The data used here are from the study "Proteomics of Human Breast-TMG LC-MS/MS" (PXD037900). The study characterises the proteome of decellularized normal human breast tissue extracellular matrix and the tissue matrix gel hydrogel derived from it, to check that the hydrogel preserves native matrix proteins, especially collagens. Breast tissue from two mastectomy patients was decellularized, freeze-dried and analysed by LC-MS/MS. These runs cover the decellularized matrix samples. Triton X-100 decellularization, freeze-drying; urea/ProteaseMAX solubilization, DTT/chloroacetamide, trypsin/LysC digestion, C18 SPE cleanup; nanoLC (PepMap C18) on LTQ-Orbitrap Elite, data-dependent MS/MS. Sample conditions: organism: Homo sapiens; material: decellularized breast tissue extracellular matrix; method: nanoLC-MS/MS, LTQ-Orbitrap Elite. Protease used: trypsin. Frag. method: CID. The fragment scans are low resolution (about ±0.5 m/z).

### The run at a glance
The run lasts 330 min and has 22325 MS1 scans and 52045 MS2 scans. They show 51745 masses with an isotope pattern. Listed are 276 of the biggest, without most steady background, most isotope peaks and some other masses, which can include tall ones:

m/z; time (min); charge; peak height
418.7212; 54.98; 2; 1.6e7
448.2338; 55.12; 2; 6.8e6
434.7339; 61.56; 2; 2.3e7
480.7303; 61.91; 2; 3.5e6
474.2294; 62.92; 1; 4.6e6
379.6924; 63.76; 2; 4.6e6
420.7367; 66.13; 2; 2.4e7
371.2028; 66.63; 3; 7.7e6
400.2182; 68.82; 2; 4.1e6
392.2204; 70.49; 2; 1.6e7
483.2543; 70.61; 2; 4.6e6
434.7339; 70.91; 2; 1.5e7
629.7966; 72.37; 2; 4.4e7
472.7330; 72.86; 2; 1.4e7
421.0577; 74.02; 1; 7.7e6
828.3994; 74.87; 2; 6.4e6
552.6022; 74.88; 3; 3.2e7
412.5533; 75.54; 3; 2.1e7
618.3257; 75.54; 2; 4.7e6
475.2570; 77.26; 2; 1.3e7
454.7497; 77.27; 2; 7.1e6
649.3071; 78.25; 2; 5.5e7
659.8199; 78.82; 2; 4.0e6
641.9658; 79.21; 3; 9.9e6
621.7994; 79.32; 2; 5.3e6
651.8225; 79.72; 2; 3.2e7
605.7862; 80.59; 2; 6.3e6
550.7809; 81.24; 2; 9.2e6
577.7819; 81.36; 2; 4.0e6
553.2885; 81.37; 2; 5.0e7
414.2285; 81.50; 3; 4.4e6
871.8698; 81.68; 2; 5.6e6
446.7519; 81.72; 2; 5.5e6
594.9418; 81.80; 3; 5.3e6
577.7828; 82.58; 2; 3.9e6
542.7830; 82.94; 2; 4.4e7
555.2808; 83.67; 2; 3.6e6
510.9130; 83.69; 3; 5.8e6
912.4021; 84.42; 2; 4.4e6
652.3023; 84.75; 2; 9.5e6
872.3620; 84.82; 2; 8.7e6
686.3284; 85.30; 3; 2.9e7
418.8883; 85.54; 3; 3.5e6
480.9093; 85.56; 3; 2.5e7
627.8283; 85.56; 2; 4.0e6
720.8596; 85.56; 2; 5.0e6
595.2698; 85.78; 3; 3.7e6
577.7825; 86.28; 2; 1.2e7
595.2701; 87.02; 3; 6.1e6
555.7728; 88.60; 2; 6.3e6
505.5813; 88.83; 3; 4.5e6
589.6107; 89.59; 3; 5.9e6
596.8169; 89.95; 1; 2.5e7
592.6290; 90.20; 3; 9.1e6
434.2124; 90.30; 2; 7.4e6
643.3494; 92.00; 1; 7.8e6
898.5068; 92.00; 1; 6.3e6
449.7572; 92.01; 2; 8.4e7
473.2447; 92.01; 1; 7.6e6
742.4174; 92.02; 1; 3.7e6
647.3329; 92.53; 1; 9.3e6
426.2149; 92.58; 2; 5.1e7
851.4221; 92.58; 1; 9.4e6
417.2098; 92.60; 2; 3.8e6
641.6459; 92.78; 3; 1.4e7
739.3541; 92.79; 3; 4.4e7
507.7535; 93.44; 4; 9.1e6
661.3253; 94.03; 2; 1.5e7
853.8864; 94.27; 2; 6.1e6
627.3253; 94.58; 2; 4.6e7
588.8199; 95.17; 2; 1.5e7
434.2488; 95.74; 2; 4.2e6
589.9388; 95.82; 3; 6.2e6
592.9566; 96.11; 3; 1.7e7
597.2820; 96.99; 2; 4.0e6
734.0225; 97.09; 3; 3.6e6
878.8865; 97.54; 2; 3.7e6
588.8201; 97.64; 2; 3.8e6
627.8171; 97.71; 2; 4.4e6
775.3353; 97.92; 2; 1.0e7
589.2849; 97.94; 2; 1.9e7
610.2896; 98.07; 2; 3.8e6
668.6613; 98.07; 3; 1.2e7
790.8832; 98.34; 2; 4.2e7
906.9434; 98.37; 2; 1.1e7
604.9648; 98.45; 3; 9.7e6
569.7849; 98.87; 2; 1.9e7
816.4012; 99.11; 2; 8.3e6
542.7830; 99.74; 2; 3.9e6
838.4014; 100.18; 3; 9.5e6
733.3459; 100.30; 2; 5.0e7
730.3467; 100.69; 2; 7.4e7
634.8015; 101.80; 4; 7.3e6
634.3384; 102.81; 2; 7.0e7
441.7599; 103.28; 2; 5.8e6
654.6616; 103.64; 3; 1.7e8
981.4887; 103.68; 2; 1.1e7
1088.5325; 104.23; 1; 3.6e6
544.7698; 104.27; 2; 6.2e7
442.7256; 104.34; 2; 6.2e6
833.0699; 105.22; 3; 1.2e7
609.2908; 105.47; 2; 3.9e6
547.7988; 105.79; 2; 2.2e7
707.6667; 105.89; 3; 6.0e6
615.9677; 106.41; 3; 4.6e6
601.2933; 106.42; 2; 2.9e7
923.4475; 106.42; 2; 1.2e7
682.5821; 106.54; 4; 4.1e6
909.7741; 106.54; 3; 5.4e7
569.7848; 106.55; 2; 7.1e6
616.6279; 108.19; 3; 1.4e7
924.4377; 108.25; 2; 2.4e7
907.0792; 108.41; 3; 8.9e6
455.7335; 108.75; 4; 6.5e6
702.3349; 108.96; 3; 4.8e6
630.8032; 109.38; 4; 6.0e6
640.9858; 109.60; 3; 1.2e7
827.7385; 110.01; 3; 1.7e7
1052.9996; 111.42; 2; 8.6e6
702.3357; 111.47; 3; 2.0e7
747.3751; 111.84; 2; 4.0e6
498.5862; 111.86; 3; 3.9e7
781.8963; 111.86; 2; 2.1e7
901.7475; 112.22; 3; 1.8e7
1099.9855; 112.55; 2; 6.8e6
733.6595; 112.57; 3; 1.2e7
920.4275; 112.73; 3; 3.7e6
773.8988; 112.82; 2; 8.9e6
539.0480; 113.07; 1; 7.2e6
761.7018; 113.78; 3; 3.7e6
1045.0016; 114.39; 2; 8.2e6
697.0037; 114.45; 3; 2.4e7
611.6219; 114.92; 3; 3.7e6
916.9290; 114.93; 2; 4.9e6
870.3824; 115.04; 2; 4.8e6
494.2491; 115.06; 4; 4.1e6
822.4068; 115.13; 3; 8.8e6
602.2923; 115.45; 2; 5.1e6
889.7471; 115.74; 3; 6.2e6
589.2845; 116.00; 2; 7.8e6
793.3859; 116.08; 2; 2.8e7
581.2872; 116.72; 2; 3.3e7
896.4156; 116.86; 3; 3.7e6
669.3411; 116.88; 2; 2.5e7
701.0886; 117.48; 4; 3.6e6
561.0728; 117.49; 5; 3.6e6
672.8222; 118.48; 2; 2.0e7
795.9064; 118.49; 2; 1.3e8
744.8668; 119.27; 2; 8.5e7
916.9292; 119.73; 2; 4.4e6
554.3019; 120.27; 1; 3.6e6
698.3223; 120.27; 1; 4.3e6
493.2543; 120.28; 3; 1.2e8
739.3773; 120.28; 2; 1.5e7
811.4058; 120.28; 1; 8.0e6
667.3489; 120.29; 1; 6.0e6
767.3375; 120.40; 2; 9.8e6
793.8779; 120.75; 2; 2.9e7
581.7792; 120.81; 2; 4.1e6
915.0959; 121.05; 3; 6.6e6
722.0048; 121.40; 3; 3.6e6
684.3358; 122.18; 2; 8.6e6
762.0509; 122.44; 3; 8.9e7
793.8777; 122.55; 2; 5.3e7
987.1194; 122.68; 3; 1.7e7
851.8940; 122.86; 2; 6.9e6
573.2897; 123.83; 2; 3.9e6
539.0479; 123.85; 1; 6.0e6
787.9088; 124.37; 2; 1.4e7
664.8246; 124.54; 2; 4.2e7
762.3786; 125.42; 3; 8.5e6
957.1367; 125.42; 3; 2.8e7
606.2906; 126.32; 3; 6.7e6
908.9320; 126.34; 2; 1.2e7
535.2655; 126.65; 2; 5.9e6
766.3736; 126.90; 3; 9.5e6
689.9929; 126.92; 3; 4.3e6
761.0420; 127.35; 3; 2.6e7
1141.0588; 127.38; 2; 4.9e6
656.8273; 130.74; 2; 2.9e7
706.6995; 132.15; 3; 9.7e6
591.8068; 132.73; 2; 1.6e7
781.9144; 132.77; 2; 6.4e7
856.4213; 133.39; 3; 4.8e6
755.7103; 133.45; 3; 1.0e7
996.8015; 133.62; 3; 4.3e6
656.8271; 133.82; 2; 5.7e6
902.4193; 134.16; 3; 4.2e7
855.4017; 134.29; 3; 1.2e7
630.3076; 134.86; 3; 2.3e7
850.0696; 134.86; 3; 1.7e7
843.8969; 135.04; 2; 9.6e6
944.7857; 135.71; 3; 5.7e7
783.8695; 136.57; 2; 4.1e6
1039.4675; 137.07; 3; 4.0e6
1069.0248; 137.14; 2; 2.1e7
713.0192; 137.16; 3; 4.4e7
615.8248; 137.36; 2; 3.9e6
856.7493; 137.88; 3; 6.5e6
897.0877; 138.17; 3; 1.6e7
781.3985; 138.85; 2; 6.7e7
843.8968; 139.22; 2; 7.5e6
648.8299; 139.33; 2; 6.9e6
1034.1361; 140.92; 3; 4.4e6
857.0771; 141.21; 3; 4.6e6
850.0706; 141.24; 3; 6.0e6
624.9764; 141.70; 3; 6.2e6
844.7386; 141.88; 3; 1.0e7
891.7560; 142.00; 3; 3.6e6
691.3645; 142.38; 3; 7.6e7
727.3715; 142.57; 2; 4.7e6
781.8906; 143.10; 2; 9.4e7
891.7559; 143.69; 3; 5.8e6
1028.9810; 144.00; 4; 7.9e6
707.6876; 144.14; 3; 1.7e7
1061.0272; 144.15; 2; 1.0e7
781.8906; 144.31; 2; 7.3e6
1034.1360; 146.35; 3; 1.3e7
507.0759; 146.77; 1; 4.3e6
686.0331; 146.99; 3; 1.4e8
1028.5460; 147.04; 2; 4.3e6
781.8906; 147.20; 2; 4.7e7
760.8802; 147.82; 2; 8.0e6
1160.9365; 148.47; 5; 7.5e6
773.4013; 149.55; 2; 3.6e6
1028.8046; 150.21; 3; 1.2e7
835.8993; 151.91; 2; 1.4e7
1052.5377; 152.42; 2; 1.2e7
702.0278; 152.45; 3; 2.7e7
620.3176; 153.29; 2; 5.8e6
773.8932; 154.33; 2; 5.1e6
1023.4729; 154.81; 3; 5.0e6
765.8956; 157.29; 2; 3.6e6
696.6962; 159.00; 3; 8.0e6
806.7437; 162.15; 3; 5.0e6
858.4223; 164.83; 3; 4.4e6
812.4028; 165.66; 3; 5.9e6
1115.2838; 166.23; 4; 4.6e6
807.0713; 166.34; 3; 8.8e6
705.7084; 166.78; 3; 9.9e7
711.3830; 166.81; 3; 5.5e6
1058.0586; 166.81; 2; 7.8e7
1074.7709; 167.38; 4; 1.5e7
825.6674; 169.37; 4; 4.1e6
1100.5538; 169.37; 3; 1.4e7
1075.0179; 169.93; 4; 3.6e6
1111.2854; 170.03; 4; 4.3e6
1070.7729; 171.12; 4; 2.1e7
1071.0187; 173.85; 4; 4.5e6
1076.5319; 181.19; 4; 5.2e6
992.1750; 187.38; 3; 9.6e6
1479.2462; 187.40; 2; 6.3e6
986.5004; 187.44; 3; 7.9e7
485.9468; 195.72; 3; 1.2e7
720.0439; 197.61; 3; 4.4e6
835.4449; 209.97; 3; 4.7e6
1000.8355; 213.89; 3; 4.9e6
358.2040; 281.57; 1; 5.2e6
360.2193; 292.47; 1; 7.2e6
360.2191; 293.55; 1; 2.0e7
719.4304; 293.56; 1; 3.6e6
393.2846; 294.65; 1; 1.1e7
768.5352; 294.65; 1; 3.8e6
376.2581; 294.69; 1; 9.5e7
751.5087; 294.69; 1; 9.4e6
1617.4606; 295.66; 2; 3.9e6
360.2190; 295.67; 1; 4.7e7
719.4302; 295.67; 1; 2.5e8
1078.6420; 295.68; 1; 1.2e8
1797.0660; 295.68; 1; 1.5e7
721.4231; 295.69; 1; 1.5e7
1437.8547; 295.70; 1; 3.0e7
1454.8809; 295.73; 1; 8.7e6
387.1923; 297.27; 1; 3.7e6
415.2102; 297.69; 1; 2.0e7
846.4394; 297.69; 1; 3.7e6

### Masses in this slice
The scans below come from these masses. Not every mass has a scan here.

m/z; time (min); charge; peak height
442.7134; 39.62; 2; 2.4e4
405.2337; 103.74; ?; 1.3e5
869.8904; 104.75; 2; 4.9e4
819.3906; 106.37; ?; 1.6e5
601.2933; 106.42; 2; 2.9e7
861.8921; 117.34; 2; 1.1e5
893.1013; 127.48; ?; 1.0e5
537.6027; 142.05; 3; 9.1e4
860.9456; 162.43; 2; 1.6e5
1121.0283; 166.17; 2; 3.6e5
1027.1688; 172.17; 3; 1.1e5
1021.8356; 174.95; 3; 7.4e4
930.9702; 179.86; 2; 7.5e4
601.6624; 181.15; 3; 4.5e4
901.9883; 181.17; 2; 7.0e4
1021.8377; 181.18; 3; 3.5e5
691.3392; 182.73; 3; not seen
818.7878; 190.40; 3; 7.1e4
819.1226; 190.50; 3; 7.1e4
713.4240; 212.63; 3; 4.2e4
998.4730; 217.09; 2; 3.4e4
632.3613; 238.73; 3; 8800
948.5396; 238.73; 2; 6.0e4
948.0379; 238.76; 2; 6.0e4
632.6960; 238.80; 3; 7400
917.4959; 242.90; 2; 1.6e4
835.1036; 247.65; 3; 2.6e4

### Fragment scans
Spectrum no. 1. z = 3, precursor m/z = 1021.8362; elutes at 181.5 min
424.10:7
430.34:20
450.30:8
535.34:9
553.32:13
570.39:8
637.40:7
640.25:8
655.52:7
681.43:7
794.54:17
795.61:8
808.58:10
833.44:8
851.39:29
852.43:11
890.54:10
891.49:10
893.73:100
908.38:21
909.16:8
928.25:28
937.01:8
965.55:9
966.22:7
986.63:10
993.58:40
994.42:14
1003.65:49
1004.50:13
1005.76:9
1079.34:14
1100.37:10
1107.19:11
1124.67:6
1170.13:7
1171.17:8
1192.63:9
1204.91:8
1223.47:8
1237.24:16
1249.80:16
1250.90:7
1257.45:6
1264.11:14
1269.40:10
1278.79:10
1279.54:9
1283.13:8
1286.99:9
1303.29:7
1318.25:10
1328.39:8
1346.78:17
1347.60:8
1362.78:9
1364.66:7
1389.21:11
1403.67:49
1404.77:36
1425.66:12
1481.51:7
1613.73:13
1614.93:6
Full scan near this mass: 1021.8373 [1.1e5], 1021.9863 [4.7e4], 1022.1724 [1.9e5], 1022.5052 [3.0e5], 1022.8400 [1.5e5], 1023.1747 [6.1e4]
Likeliest peptide: GIP[Oxidation]GPVGEQGLP[Oxidation]GSP[Oxidation]GPDGPP[Oxidation]GPMGPPGLP[Oxidation]GLK
Conf.: doubtful, 35%
Peak assignments: 430.34 = y4; 794.54 = y8; 795.61 = y8+i; 808.58 = y17²⁺; 833.44 = b9-H2O or y9-H2O; 851.39 = b9 or y9; 890.54 = b10-H2O; 891.49 = b10-NH3; 893.73 = y19²⁺; 908.38 = b10; 937.01 = y20²⁺; 965.55 = y21²⁺ or y10-NH3; 1003.65 = b11-H2O; 1004.50 = b11-H2O+i; 1107.19 = y24²⁺ or b24²⁺; 1171.17 = y25²⁺; 1249.80 = y13; 1250.90 = y13+i; 1264.11 = y27²⁺; 1278.79 = b14; 1346.78 = y14; 1347.60 = y14+i; 1403.67 = y15; 1404.77 = y15+i

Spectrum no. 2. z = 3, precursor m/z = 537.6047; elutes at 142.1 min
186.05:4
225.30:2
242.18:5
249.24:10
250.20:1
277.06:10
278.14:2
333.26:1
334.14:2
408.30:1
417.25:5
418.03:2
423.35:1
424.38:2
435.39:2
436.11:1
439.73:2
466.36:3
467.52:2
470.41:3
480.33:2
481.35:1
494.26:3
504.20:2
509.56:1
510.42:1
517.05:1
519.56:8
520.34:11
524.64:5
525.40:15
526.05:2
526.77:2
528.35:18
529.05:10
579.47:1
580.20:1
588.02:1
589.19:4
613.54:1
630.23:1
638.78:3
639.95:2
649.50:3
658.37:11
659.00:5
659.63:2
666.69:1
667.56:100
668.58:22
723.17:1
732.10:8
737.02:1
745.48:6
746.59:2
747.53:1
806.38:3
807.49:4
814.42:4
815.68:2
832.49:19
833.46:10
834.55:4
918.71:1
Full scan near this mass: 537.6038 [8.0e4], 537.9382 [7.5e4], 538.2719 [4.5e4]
Likeliest peptide: FEGTQLTSYLHGTR picked at isotope +1
Conf.: confident, 99%
Peak assignments: 249.24 = a2; 277.06 = b2; 334.14 = b3; 470.41 = y4; 638.78 = y11²⁺; 658.37 = b6-H2O or y12-H2O²⁺; 667.56 = y12²⁺; 732.10 = y13²⁺

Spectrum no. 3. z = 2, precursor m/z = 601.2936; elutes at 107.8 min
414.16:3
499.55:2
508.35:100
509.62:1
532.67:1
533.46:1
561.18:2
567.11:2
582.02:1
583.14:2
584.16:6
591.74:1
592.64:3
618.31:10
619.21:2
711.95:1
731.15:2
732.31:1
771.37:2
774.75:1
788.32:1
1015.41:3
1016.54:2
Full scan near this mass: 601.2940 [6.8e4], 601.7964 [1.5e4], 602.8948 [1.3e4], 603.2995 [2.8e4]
Likeliest peptide: GEP[Oxidation]GNIGFP[Oxidation]GPK
Conf.: doubtful, 35%
Peak assignments: 414.16 = y4; 508.35 = y10²⁺; 561.18 = y5; 584.16 = b6; 618.31 = y6; 619.21 = y6+i; 788.32 = b8; 1015.41 = y10; 1016.54 = y10+i

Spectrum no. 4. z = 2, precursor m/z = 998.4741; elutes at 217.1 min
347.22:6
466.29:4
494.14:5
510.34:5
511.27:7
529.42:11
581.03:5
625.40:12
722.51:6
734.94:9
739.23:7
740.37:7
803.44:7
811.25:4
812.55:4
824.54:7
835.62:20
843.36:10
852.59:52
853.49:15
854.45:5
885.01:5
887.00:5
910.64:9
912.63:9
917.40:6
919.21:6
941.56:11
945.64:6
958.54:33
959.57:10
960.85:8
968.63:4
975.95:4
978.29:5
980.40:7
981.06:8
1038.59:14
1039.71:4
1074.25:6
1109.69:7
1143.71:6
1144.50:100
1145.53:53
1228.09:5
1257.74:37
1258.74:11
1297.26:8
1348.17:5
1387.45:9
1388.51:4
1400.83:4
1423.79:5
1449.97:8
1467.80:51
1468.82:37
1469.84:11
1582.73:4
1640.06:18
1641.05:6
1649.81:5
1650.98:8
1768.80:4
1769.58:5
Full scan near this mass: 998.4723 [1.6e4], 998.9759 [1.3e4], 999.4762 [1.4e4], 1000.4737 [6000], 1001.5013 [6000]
Likeliest peptide: NIEGDPLIWDDFAYATR
Conf.: confident, 99%
Peak assignments: 347.22 = y3; 510.34 = y4; 511.27 = b5-H2O; 529.42 = b5; 722.51 = b7-NH3; 824.54 = a8; 835.62 = b8-NH3; 843.36 = y7; 852.59 = b8; 853.49 = b8+i; 885.01 = y15²⁺; 941.56 = y8-NH3 or y16²⁺; 958.54 = y8; 959.57 = y8+i; 1038.59 = b9; 1039.71 = b9+i; 1144.50 = y9; 1145.53 = y9+i; 1257.74 = y10; 1258.74 = y10+i; 1467.80 = y12; 1468.82 = y12+i; 1582.73 = y13; 1640.06 = y14; 1641.05 = y14+i; 1649.81 = b14; 1768.80 = y15

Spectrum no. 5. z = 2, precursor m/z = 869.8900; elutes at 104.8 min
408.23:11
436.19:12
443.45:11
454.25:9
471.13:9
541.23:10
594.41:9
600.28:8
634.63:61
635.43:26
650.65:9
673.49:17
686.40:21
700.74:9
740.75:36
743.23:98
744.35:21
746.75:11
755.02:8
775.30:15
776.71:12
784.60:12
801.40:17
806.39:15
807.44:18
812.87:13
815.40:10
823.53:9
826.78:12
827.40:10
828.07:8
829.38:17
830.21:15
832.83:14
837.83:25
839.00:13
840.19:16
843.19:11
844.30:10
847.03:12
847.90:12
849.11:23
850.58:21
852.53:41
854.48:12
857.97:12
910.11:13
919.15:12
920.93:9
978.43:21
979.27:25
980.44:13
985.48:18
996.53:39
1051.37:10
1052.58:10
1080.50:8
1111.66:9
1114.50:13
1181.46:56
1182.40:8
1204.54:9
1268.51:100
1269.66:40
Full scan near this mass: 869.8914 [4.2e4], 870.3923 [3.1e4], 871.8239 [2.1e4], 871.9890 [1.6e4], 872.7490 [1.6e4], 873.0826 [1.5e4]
Likeliest peptide: GENGLPGENGAP[Oxidation]GPM[Oxidation]GPR
Conf.: doubtful, 15%
Close rivals: GENGLPGENGAP[Oxidation]GP[Oxidation]MGPR - doubtful, 10%; GENGLPGENGAP[Oxidation]GPMGP[Oxidation]R - doubtful, 10%
Peak assignments under the best match: 436.19 = y9²⁺; 454.25 = b5-NH3; 471.13 = b5; 634.63 = y13²⁺; 743.23 = y7; 744.35 = y7+i; 978.43 = b11-H2O; 985.48 = y10; 996.53 = b11; 1114.50 = y11; 1268.51 = y13; 1269.66 = y13+i

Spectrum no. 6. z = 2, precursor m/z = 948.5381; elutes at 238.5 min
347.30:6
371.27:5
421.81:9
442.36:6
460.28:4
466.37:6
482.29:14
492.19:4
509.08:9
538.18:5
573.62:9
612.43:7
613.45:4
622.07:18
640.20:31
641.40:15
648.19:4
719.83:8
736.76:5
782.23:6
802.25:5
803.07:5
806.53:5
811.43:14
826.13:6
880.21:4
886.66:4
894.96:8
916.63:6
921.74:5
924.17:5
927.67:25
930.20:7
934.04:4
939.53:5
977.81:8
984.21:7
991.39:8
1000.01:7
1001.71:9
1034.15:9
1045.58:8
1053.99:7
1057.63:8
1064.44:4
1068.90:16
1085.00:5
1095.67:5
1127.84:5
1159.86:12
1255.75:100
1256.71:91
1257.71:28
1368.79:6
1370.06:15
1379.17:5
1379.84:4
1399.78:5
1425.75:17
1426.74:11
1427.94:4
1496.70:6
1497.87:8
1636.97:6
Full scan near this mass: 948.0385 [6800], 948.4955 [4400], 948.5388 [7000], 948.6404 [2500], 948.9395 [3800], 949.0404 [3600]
Likeliest peptide: LGDLAGLPIEEVDLLSLK picked at isotope +1
Conf.: confident, 99%
Peak assignments: 347.30 = y3; 371.27 = a4; 460.28 = y4; 509.08 = b6-H2O; 573.62 = y5; 612.43 = a7; 640.20 = b7; 641.40 = b7+i; 916.63 = y8; 1045.58 = y9; 1255.75 = y11; 1256.71 = y11+i; 1368.79 = y12; 1425.75 = y13; 1426.74 = y13+i

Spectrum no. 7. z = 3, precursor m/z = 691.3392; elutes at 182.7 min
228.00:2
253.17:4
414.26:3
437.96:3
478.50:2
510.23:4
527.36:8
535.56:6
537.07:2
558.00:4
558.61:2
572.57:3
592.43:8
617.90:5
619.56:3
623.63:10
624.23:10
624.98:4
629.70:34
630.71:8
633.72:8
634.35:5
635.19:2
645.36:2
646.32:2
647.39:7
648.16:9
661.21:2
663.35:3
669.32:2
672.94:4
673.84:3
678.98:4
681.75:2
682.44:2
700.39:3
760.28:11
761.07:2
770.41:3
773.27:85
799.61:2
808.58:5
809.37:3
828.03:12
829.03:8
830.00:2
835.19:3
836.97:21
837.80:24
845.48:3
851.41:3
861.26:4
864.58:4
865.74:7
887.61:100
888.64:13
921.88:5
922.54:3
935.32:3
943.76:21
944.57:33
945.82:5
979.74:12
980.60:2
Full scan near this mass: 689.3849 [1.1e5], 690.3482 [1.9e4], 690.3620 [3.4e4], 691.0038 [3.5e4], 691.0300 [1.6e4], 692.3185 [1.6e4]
Likeliest peptide: IAITQYDPVWAEHAWDR picked at isotope +1
Conf.: leaning, 75%
Peak assignments: 527.36 = b5; 629.70 = b11²⁺ or y15³⁺; 633.72 = y10²⁺; 773.27 = y12²⁺; 828.03 = y13-H2O²⁺; 836.97 = y13²⁺; 887.61 = y14²⁺; 943.76 = y15²⁺; 979.74 = y16²⁺

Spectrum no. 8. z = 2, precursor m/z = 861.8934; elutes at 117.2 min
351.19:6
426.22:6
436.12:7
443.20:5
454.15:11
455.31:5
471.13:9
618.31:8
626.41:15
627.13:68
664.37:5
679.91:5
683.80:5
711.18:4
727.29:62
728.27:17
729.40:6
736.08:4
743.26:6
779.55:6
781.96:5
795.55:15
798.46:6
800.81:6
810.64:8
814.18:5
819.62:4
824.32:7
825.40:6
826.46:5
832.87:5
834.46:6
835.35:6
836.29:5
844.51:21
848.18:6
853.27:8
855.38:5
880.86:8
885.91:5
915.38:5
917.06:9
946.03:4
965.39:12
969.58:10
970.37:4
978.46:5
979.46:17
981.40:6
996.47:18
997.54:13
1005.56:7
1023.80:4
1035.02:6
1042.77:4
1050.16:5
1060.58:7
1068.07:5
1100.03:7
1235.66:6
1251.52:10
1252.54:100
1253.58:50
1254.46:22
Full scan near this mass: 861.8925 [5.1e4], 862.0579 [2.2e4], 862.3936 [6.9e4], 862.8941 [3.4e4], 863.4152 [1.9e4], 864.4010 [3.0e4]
Likeliest peptide: GENGLPGENGAP[Oxidation]GPMGPR
Conf.: doubtful, 30%
Peak assignments: 454.15 = b5-NH3; 471.13 = b5; 627.13 = y13²⁺; 727.29 = y7; 728.27 = y7+i; 798.46 = y8; 855.38 = y9; 969.58 = y10; 978.46 = b11-H2O; 979.46 = b11-NH3; 996.47 = b11; 997.54 = b11+i; 1252.54 = y13; 1253.58 = y13+i

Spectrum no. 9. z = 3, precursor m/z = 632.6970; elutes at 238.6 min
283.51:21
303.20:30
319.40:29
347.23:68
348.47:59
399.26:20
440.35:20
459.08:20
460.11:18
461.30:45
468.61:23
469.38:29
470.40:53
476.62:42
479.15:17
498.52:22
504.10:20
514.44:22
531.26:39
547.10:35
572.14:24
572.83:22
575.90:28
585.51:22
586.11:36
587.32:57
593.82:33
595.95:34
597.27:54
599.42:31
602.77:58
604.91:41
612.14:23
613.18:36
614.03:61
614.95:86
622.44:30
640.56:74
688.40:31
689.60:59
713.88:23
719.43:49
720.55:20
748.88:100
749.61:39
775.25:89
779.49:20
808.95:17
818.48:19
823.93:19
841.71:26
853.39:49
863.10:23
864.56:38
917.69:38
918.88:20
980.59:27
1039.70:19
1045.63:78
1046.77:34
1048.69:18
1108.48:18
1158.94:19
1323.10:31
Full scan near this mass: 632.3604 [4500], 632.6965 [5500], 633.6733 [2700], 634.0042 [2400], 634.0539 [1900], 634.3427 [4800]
Likeliest peptide: LGDLAGLPIEEVDLLSLK picked at isotope +1
Conf.: confident, 99%
Peak assignments: 347.23 = y3; 399.26 = b4; 459.08 = y8²⁺; 470.40 = b5; 514.44 = y9-H2O²⁺; 622.44 = b7-H2O; 640.56 = b7; 688.40 = y6; 713.88 = y13²⁺; 748.88 = y14²⁺; 775.25 = b15²⁺; 818.48 = b16²⁺; 863.10 = y16²⁺; 1045.63 = y9; 1046.77 = y9+i; 1108.48 = b11; 1158.94 = y10

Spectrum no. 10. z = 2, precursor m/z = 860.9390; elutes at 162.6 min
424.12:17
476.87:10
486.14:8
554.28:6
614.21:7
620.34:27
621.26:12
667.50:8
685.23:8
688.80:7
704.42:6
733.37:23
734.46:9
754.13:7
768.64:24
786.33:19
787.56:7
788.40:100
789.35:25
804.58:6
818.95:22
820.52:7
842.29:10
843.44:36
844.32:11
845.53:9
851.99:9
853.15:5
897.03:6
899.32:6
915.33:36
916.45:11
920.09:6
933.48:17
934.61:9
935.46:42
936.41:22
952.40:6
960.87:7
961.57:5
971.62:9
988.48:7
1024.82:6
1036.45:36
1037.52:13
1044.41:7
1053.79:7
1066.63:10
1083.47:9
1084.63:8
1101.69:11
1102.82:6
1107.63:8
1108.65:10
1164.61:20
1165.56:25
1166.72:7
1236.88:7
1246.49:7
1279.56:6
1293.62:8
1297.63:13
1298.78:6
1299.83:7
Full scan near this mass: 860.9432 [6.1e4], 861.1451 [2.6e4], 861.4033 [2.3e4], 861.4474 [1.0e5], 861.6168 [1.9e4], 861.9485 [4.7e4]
Likeliest peptide: VDITGAGATFPAPVYNK
Conf.: fairly confident, 90%
Peak assignments: 424.12 = y3; 486.14 = b5; 554.28 = y10²⁺; 614.21 = b7; 620.34 = y5; 621.26 = y5+i; 685.23 = b8; 786.33 = b9; 788.40 = y7; 789.35 = y7+i; 851.99 = parent-H2O²⁺; 915.33 = b10-H2O; 916.45 = b10-H2O+i; 933.48 = b10; 934.61 = b10+i; 935.46 = y8; 936.41 = y8+i; 1036.45 = y9; 1037.52 = y9+i; 1083.47 = b12-H2O; 1107.63 = y10; 1164.61 = y11; 1279.56 = b14-H2O; 1297.63 = b14; 1298.78 = b14+i

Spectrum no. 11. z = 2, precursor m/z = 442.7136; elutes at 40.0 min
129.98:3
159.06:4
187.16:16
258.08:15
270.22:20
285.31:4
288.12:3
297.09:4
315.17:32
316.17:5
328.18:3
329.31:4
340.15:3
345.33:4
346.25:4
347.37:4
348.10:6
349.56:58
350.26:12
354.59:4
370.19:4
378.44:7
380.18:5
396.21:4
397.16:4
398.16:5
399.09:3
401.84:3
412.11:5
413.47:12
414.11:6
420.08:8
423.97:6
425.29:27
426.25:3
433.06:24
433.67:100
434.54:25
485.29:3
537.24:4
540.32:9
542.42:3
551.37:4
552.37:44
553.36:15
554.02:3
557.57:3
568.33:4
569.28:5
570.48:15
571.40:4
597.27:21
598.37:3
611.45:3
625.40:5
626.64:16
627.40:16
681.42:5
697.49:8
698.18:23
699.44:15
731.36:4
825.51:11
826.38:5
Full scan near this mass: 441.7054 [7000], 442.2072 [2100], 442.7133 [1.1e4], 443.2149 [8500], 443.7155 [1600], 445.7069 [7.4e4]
Likeliest peptide: GEAGPQGP[Oxidation]R
Conf.: leaning, 75%
Peak assignments: 159.06 = a2; 187.16 = b2; 258.08 = b3; 270.22 = y2-H2O; 297.09 = b4-H2O; 315.17 = b4; 328.18 = y3-NH3; 345.33 = y3; 349.56 = y7²⁺; 433.67 = parent-H2O²⁺; 540.32 = b6; 569.28 = a7; 570.48 = y5; 571.40 = y5+i; 597.27 = b7; 598.37 = b7+i; 627.40 = y6; 681.42 = y7-NH3

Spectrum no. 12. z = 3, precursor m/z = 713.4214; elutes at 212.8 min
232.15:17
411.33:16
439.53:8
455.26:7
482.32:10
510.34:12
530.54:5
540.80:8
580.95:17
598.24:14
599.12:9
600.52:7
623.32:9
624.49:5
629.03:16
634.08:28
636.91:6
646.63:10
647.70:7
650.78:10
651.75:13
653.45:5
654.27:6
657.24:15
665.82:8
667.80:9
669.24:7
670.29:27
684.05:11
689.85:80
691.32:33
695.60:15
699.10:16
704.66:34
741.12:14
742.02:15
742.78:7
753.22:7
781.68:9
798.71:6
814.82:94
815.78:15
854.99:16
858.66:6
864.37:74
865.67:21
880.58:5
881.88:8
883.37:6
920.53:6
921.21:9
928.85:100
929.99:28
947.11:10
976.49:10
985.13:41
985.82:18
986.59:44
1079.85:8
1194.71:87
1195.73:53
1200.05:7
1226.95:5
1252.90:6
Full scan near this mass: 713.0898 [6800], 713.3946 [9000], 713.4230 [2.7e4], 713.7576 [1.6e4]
Likeliest peptide: APIEVFTLAIGNIKPVVEVK picked at isotope +1
Conf.: fairly confident, 85%
Peak assignments: 411.33 = b4; 482.32 = a5; 510.34 = b5; 598.24 = y11²⁺; 634.08 = y12²⁺; 653.45 = y6-NH3; 657.24 = b6; 670.29 = y6 or b13²⁺; 741.12 = y14²⁺; 814.82 = y15²⁺; 854.99 = y16-H2O²⁺; 864.37 = y16²⁺; 881.88 = b17²⁺; 928.85 = y17²⁺; 985.13 = y18²⁺

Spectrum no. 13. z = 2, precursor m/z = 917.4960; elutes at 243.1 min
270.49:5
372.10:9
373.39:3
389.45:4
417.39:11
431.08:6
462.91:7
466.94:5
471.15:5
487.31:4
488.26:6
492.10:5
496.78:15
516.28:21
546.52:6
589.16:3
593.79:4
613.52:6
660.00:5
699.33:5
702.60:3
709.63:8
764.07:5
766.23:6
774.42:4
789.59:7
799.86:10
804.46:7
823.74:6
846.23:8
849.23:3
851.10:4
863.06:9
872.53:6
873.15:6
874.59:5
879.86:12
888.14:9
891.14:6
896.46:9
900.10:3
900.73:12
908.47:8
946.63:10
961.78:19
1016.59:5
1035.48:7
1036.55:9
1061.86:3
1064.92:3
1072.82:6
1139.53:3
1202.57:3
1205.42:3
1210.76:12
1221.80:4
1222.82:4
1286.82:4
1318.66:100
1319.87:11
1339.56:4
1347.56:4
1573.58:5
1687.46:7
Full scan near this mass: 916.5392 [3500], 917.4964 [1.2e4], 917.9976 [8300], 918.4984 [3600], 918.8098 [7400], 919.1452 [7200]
Likeliest peptide: GLVFVPWFDASQLINK
Conf.: confident, 99%
Peak assignments: 417.39 = b4; 487.31 = y4; 488.26 = a5; 516.28 = b5; 613.52 = b6; 660.00 = y11²⁺; 879.86 = y15-H2O²⁺; 908.47 = parent-H2O²⁺; 946.63 = b8; 1035.48 = y9; 1221.80 = y10; 1318.66 = y11; 1347.56 = b12

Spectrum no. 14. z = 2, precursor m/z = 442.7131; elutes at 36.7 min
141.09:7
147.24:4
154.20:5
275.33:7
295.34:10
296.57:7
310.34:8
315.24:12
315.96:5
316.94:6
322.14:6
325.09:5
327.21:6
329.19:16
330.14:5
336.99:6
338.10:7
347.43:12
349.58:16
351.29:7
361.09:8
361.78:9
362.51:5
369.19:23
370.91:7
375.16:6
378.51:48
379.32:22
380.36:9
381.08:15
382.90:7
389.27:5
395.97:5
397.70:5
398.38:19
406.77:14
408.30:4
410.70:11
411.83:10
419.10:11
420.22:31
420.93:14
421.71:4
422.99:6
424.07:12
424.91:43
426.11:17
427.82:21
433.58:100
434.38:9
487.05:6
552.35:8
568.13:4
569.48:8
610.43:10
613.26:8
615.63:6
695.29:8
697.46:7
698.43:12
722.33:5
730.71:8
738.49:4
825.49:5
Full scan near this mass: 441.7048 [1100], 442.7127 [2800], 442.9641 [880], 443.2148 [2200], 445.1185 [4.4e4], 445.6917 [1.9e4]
Likeliest peptide: GEAGP[Oxidation]QGPR
Conf.: tentative, 40%
Peak assignments: 315.24 = b4; 329.19 = y3; 433.58 = parent-H2O²⁺; 613.26 = b7; 698.43 = y7

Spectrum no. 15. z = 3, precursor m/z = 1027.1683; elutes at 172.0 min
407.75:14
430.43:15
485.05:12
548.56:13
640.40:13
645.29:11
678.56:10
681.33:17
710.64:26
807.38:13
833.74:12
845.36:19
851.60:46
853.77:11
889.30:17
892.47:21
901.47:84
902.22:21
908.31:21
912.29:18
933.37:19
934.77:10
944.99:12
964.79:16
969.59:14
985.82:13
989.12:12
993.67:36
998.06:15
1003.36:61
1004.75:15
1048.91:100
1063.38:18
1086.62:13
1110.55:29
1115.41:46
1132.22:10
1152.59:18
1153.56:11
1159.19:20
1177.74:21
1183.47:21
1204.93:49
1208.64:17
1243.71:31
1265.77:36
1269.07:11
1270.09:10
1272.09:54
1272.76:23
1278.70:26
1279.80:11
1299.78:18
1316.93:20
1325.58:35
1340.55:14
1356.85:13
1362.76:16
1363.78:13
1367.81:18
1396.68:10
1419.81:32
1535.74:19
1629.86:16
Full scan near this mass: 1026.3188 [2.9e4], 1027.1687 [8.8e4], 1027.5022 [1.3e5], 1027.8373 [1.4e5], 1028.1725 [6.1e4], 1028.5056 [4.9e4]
Likeliest peptide: GIP[Oxidation]GPVGEQGLP[Oxidation]GSP[Oxidation]GPDGPP[Oxidation]GPMGPP[Oxidation]GLP[Oxidation]GLK
Conf.: doubtful, 15%
Close rivals: GIP[Oxidation]GPVGEQGLP[Oxidation]GSP[Oxidation]GPDGPP[Oxidation]GPM[Oxidation]GPPGLP[Oxidation]GLK - doubtful, 10%; GIP[Oxidation]GPVGEQGLP[Oxidation]GSP[Oxidation]GPDGPP[Oxidation]GP[Oxidation]MGPPGLP[Oxidation]GLK - doubtful, 10%
Peak assignments under the best match: 430.43 = y4; 548.56 = y11²⁺; 710.64 = y15²⁺; 845.36 = y18²⁺; 851.60 = b9; 892.47 = y19-H2O²⁺; 901.47 = y19²⁺; 908.31 = b20²⁺; 944.99 = y20²⁺; 964.79 = b21²⁺ or y21-H2O²⁺; 1086.62 = y23²⁺; 1115.41 = y24²⁺; 1152.59 = y12; 1153.56 = y12+i; 1243.71 = y26²⁺; 1265.77 = y13; 1269.07 = b28²⁺; 1272.09 = y27²⁺; 1278.70 = b14; 1279.80 = b14+i; 1316.93 = b29-H2O²⁺; 1325.58 = b29²⁺; 1362.76 = y14; 1419.81 = y15

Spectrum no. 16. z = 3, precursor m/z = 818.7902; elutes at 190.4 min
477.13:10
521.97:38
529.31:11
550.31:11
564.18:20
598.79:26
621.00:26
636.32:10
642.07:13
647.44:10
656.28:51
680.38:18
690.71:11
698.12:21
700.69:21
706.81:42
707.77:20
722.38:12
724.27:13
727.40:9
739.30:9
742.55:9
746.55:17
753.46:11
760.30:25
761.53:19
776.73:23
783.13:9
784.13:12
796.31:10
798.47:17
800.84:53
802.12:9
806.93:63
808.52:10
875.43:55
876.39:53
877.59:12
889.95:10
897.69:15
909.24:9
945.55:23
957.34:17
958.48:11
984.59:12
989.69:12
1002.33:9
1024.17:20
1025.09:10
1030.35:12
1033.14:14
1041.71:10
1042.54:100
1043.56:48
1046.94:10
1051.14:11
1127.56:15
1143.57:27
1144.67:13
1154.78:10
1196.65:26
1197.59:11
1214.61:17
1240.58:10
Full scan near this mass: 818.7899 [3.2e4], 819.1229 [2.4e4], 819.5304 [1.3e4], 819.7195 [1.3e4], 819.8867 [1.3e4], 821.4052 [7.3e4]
Likeliest peptide: FIGDKPDAIVAIATPSAQAVVAATK
Conf.: fairly confident, 90%
Peak assignments: 521.97 = y11²⁺; 621.00 = b12²⁺; 656.28 = b13²⁺; 706.81 = b14²⁺; 945.55 = y10; 957.34 = b9; 958.48 = b9+i; 1033.14 = b21²⁺; 1042.54 = y11; 1043.56 = y11+i; 1127.56 = b11; 1143.57 = y12; 1144.67 = y12+i; 1214.61 = y13; 1240.58 = b12

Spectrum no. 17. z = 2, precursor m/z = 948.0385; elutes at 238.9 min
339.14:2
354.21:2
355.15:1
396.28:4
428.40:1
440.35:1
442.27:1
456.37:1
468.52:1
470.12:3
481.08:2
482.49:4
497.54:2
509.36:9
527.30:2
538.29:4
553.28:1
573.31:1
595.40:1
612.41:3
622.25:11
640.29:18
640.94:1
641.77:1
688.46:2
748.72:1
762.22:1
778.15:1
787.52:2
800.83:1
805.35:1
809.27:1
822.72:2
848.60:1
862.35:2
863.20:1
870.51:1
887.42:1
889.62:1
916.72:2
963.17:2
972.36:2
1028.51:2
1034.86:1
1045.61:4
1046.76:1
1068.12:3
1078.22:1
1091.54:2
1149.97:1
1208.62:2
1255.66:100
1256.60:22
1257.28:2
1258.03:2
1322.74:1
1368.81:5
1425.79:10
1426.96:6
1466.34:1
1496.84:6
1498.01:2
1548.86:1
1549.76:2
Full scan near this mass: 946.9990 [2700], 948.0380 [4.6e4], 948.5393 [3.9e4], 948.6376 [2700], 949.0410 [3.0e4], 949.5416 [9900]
Likeliest peptide: LGDLAGLPIEEVDLLSLK
Conf.: confident, 99%
Peak assignments: 509.36 = b6-H2O; 527.30 = b6; 612.41 = a7; 622.25 = b7-H2O; 640.29 = b7; 688.46 = y6; 1028.51 = y9-NH3; 1045.61 = y9; 1046.76 = y9+i; 1255.66 = y11; 1256.60 = y11+i; 1368.81 = y12; 1425.79 = y13; 1426.96 = y13+i; 1496.84 = y14; 1498.01 = y14+i

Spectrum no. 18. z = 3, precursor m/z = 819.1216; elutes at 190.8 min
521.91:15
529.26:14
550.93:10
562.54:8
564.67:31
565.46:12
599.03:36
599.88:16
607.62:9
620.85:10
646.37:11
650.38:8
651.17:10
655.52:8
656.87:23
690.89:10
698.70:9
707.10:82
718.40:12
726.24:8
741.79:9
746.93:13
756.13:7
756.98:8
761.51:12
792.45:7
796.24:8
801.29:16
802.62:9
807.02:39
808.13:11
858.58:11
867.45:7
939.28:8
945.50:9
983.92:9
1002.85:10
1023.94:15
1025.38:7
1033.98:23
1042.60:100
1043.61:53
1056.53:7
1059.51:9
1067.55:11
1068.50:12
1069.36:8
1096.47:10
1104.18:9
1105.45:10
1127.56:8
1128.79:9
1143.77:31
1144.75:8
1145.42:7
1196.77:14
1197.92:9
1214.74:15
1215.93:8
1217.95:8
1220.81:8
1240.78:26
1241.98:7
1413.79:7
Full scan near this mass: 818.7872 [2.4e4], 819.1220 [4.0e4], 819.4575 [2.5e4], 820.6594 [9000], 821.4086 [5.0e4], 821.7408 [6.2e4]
Likeliest peptide: FIGDKPDAIVAIATPSAQAVVAATK picked at isotope +1
Conf.: fairly confident, 90%
Peak assignments: 521.91 = y11²⁺; 564.67 = b11²⁺; 599.03 = y13-H2O²⁺; 620.85 = b12²⁺; 655.52 = y14-H2O²⁺; 707.10 = b14²⁺; 858.58 = y9; 945.50 = y10; 983.92 = b20²⁺; 1042.60 = y11; 1043.61 = y11+i; 1056.53 = b10; 1104.18 = b23²⁺; 1127.56 = b11; 1143.77 = y12; 1144.75 = y12+i; 1214.74 = y13; 1215.93 = y13+i; 1240.78 = b12; 1241.98 = b12+i

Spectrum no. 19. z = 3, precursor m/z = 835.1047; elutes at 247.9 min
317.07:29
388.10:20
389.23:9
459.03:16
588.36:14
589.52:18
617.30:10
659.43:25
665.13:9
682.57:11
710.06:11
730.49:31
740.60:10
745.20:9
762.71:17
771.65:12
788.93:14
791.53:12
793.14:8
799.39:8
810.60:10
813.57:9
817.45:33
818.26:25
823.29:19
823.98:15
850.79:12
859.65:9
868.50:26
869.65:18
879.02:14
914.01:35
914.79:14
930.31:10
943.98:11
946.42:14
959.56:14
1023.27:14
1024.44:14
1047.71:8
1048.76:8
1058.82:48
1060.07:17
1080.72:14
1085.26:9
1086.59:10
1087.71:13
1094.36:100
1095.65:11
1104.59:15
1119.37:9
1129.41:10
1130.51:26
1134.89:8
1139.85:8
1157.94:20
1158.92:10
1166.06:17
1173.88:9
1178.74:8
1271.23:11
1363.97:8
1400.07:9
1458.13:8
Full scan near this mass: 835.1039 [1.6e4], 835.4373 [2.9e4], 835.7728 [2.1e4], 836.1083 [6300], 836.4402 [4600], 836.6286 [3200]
Likeliest peptide: ILVDQLSVFAALEGTESAAEAAAAR
Conf.: confident, 99%
Peak assignments: 317.07 = y3; 388.10 = y4; 588.36 = y6; 617.30 = y13²⁺; 659.43 = y7; 682.57 = b6; 730.49 = y8; 745.20 = y16²⁺; 799.39 = y9-H2O; 817.45 = y9; 868.50 = b8; 869.65 = b8+i; 914.01 = b18-H2O²⁺; 946.42 = y10; 1023.27 = b20²⁺ or y21-H2O²⁺; 1047.71 = y11; 1058.82 = b21²⁺; 1080.72 = y22-H2O²⁺; 1085.26 = b22-H2O²⁺; 1086.59 = b10; 1094.36 = b22²⁺; 1104.59 = y12

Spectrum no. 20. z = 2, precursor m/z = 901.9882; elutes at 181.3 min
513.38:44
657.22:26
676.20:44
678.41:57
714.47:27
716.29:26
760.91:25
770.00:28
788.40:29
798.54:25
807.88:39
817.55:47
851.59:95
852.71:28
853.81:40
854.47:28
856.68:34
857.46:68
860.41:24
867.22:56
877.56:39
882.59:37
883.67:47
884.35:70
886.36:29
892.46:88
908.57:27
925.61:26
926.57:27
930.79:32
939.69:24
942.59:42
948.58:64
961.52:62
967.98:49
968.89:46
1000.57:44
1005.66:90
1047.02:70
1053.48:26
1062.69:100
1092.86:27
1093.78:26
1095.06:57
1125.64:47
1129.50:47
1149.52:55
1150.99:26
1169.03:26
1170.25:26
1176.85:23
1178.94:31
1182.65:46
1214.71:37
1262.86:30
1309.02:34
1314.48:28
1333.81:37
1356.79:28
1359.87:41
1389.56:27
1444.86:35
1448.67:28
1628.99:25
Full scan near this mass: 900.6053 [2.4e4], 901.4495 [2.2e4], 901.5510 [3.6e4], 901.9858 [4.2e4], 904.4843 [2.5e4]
Likeliest peptide: IGVAEALSGGAAQYGVAIR
Conf.: confident, 99%
Peak assignments: 513.38 = a6; 678.41 = y6; 788.40 = y7-H2O; 798.54 = b9; 860.41 = y8-NH3; 877.56 = y8; 908.57 = b11-H2O; 926.57 = b11; 948.58 = y9; 1005.66 = y10; 1062.69 = y11; 1125.64 = b13; 1149.52 = y12; 1262.86 = y13; 1333.81 = y14; 1444.86 = b16; 1628.99 = b18

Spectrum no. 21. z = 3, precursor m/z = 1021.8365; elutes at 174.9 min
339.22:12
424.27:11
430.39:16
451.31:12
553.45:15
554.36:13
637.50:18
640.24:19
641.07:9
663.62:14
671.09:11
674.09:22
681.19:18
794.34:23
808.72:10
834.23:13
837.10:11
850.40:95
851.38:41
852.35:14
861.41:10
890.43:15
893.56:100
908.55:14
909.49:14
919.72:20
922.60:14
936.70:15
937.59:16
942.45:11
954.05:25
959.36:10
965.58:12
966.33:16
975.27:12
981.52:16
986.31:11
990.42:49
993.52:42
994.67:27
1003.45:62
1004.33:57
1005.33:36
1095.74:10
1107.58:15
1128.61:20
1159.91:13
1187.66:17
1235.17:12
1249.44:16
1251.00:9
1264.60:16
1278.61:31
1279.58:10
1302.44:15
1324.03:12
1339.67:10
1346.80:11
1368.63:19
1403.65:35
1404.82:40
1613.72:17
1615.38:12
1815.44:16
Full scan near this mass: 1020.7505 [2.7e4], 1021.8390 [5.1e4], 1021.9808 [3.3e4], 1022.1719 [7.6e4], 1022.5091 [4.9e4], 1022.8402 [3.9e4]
Likeliest peptide: GIP[Oxidation]GPVGEQGLP[Oxidation]GSP[Oxidation]GPDGPPGPM[Oxidation]GPPGLP[Oxidation]GLK
Conf.: doubtful, 30%
Peak assignments: 674.09 = y14²⁺; 794.34 = y8; 808.72 = y17²⁺; 837.10 = y18²⁺; 850.40 = b19-H2O²⁺; 890.43 = b10-H2O; 893.56 = y19²⁺; 965.58 = y21²⁺; 981.52 = y10-NH3; 993.52 = a11; 1003.45 = b11-H2O; 1264.60 = y27²⁺; 1278.61 = b14; 1279.58 = b14+i; 1346.80 = y14; 1403.65 = y15

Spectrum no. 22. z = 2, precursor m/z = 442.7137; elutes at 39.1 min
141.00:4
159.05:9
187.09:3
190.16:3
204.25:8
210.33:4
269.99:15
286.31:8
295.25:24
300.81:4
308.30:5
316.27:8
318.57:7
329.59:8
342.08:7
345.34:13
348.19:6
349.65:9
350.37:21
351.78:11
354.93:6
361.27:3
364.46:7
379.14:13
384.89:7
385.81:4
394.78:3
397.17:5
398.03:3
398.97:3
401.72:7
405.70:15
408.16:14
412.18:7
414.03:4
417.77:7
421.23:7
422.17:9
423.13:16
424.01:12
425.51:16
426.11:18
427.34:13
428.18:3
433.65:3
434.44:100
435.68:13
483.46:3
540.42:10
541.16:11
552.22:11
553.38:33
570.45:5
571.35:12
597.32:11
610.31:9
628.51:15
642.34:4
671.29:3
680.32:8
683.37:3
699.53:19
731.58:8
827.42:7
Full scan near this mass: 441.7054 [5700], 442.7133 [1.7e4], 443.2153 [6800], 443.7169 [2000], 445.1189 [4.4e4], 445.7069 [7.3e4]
Likeliest peptide: GEAGPQGP[Oxidation]R
Conf.: tentative, 55%
Peak assignments: 159.05 = a2; 187.09 = b2; 345.34 = y3; 412.18 = b5; 540.42 = b6; 553.38 = y5-NH3; 570.45 = y5; 597.32 = b7; 610.31 = y6-NH3; 827.42 = y8

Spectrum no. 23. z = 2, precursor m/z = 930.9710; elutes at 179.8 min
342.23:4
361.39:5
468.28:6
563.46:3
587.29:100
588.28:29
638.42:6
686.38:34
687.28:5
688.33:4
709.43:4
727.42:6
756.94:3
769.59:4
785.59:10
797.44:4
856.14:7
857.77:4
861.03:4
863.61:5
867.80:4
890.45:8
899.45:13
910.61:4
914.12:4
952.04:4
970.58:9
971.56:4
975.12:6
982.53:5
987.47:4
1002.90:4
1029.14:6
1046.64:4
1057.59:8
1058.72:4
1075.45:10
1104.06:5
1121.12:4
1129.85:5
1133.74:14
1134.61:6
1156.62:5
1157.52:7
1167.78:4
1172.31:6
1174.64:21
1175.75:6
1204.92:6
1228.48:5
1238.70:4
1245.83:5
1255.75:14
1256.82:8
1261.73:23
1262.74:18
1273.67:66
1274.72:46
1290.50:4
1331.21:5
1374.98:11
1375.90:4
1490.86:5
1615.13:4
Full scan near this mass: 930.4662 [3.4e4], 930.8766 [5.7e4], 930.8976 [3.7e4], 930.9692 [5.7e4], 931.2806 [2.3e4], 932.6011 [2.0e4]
Likeliest peptide: EGAIDLGAYNAVVPEDVK picked at isotope +1
Conf.: confident, 99%
Peak assignments: 361.39 = y3; 468.28 = b5-H2O; 587.29 = y5; 588.28 = y5+i; 638.42 = b7-H2O; 686.38 = y6; 687.28 = y6+i; 709.43 = b8-H2O; 727.42 = b8; 785.59 = y7; 890.45 = b9; 970.58 = y9; 971.56 = y9+i; 987.47 = b10-NH3; 1057.59 = b11-H2O; 1058.72 = b11-H2O+i; 1075.45 = b11; 1133.74 = y10; 1134.61 = y10+i; 1156.62 = b12-H2O; 1157.52 = b12-NH3; 1174.64 = b12; 1175.75 = b12+i; 1255.75 = b13-H2O; 1261.73 = y12; 1262.74 = y12+i; 1273.67 = b13; 1274.72 = b13+i; 1374.98 = y13; 1375.90 = y13+i

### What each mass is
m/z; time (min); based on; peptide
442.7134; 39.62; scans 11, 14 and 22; GEAGPQGP[Oxidation]R (uncertain)
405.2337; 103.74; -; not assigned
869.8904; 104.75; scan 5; GENGLPGENGAP[Oxidation]GPM[Oxidation]GPR (only a guess)
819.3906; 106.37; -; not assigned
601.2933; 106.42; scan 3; GEP[Oxidation]GNIGFP[Oxidation]GPK (only a guess)
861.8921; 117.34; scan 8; GENGLPGENGAP[Oxidation]GPMGPR (only a guess)
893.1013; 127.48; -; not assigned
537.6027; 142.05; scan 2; FEGTQLTSYLHGTR picked at isotope +1
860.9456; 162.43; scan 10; VDITGAGATFPAPVYNK
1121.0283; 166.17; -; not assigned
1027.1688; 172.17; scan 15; GIP[Oxidation]GPVGEQGLP[Oxidation]GSP[Oxidation]GPDGPP[Oxidation]GPMGPP[Oxidation]GLP[Oxidation]GLK (only a guess)
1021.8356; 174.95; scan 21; GIP[Oxidation]GPVGEQGLP[Oxidation]GSP[Oxidation]GPDGPPGPM[Oxidation]GPPGLP[Oxidation]GLK (only a guess)
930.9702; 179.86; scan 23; EGAIDLGAYNAVVPEDVK picked at isotope +1
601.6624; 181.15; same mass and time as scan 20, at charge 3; IGVAEALSGGAAQYGVAIR
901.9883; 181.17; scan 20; IGVAEALSGGAAQYGVAIR
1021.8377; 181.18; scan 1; GIP[Oxidation]GPVGEQGLP[Oxidation]GSP[Oxidation]GPDGPP[Oxidation]GPMGPPGLP[Oxidation]GLK (only a guess)
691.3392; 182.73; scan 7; IAITQYDPVWAEHAWDR picked at isotope +1 (uncertain)
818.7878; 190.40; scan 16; FIGDKPDAIVAIATPSAQAVVAATK
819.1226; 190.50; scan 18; FIGDKPDAIVAIATPSAQAVVAATK picked at isotope +1
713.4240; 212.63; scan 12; APIEVFTLAIGNIKPVVEVK picked at isotope +1
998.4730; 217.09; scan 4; NIEGDPLIWDDFAYATR
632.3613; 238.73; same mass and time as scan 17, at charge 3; LGDLAGLPIEEVDLLSLK
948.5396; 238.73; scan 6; LGDLAGLPIEEVDLLSLK picked at isotope +1
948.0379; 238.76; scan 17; LGDLAGLPIEEVDLLSLK
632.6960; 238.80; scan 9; LGDLAGLPIEEVDLLSLK picked at isotope +1
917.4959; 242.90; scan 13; GLVFVPWFDASQLINK
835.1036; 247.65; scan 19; ILVDQLSVFAALEGTESAAEAAAAR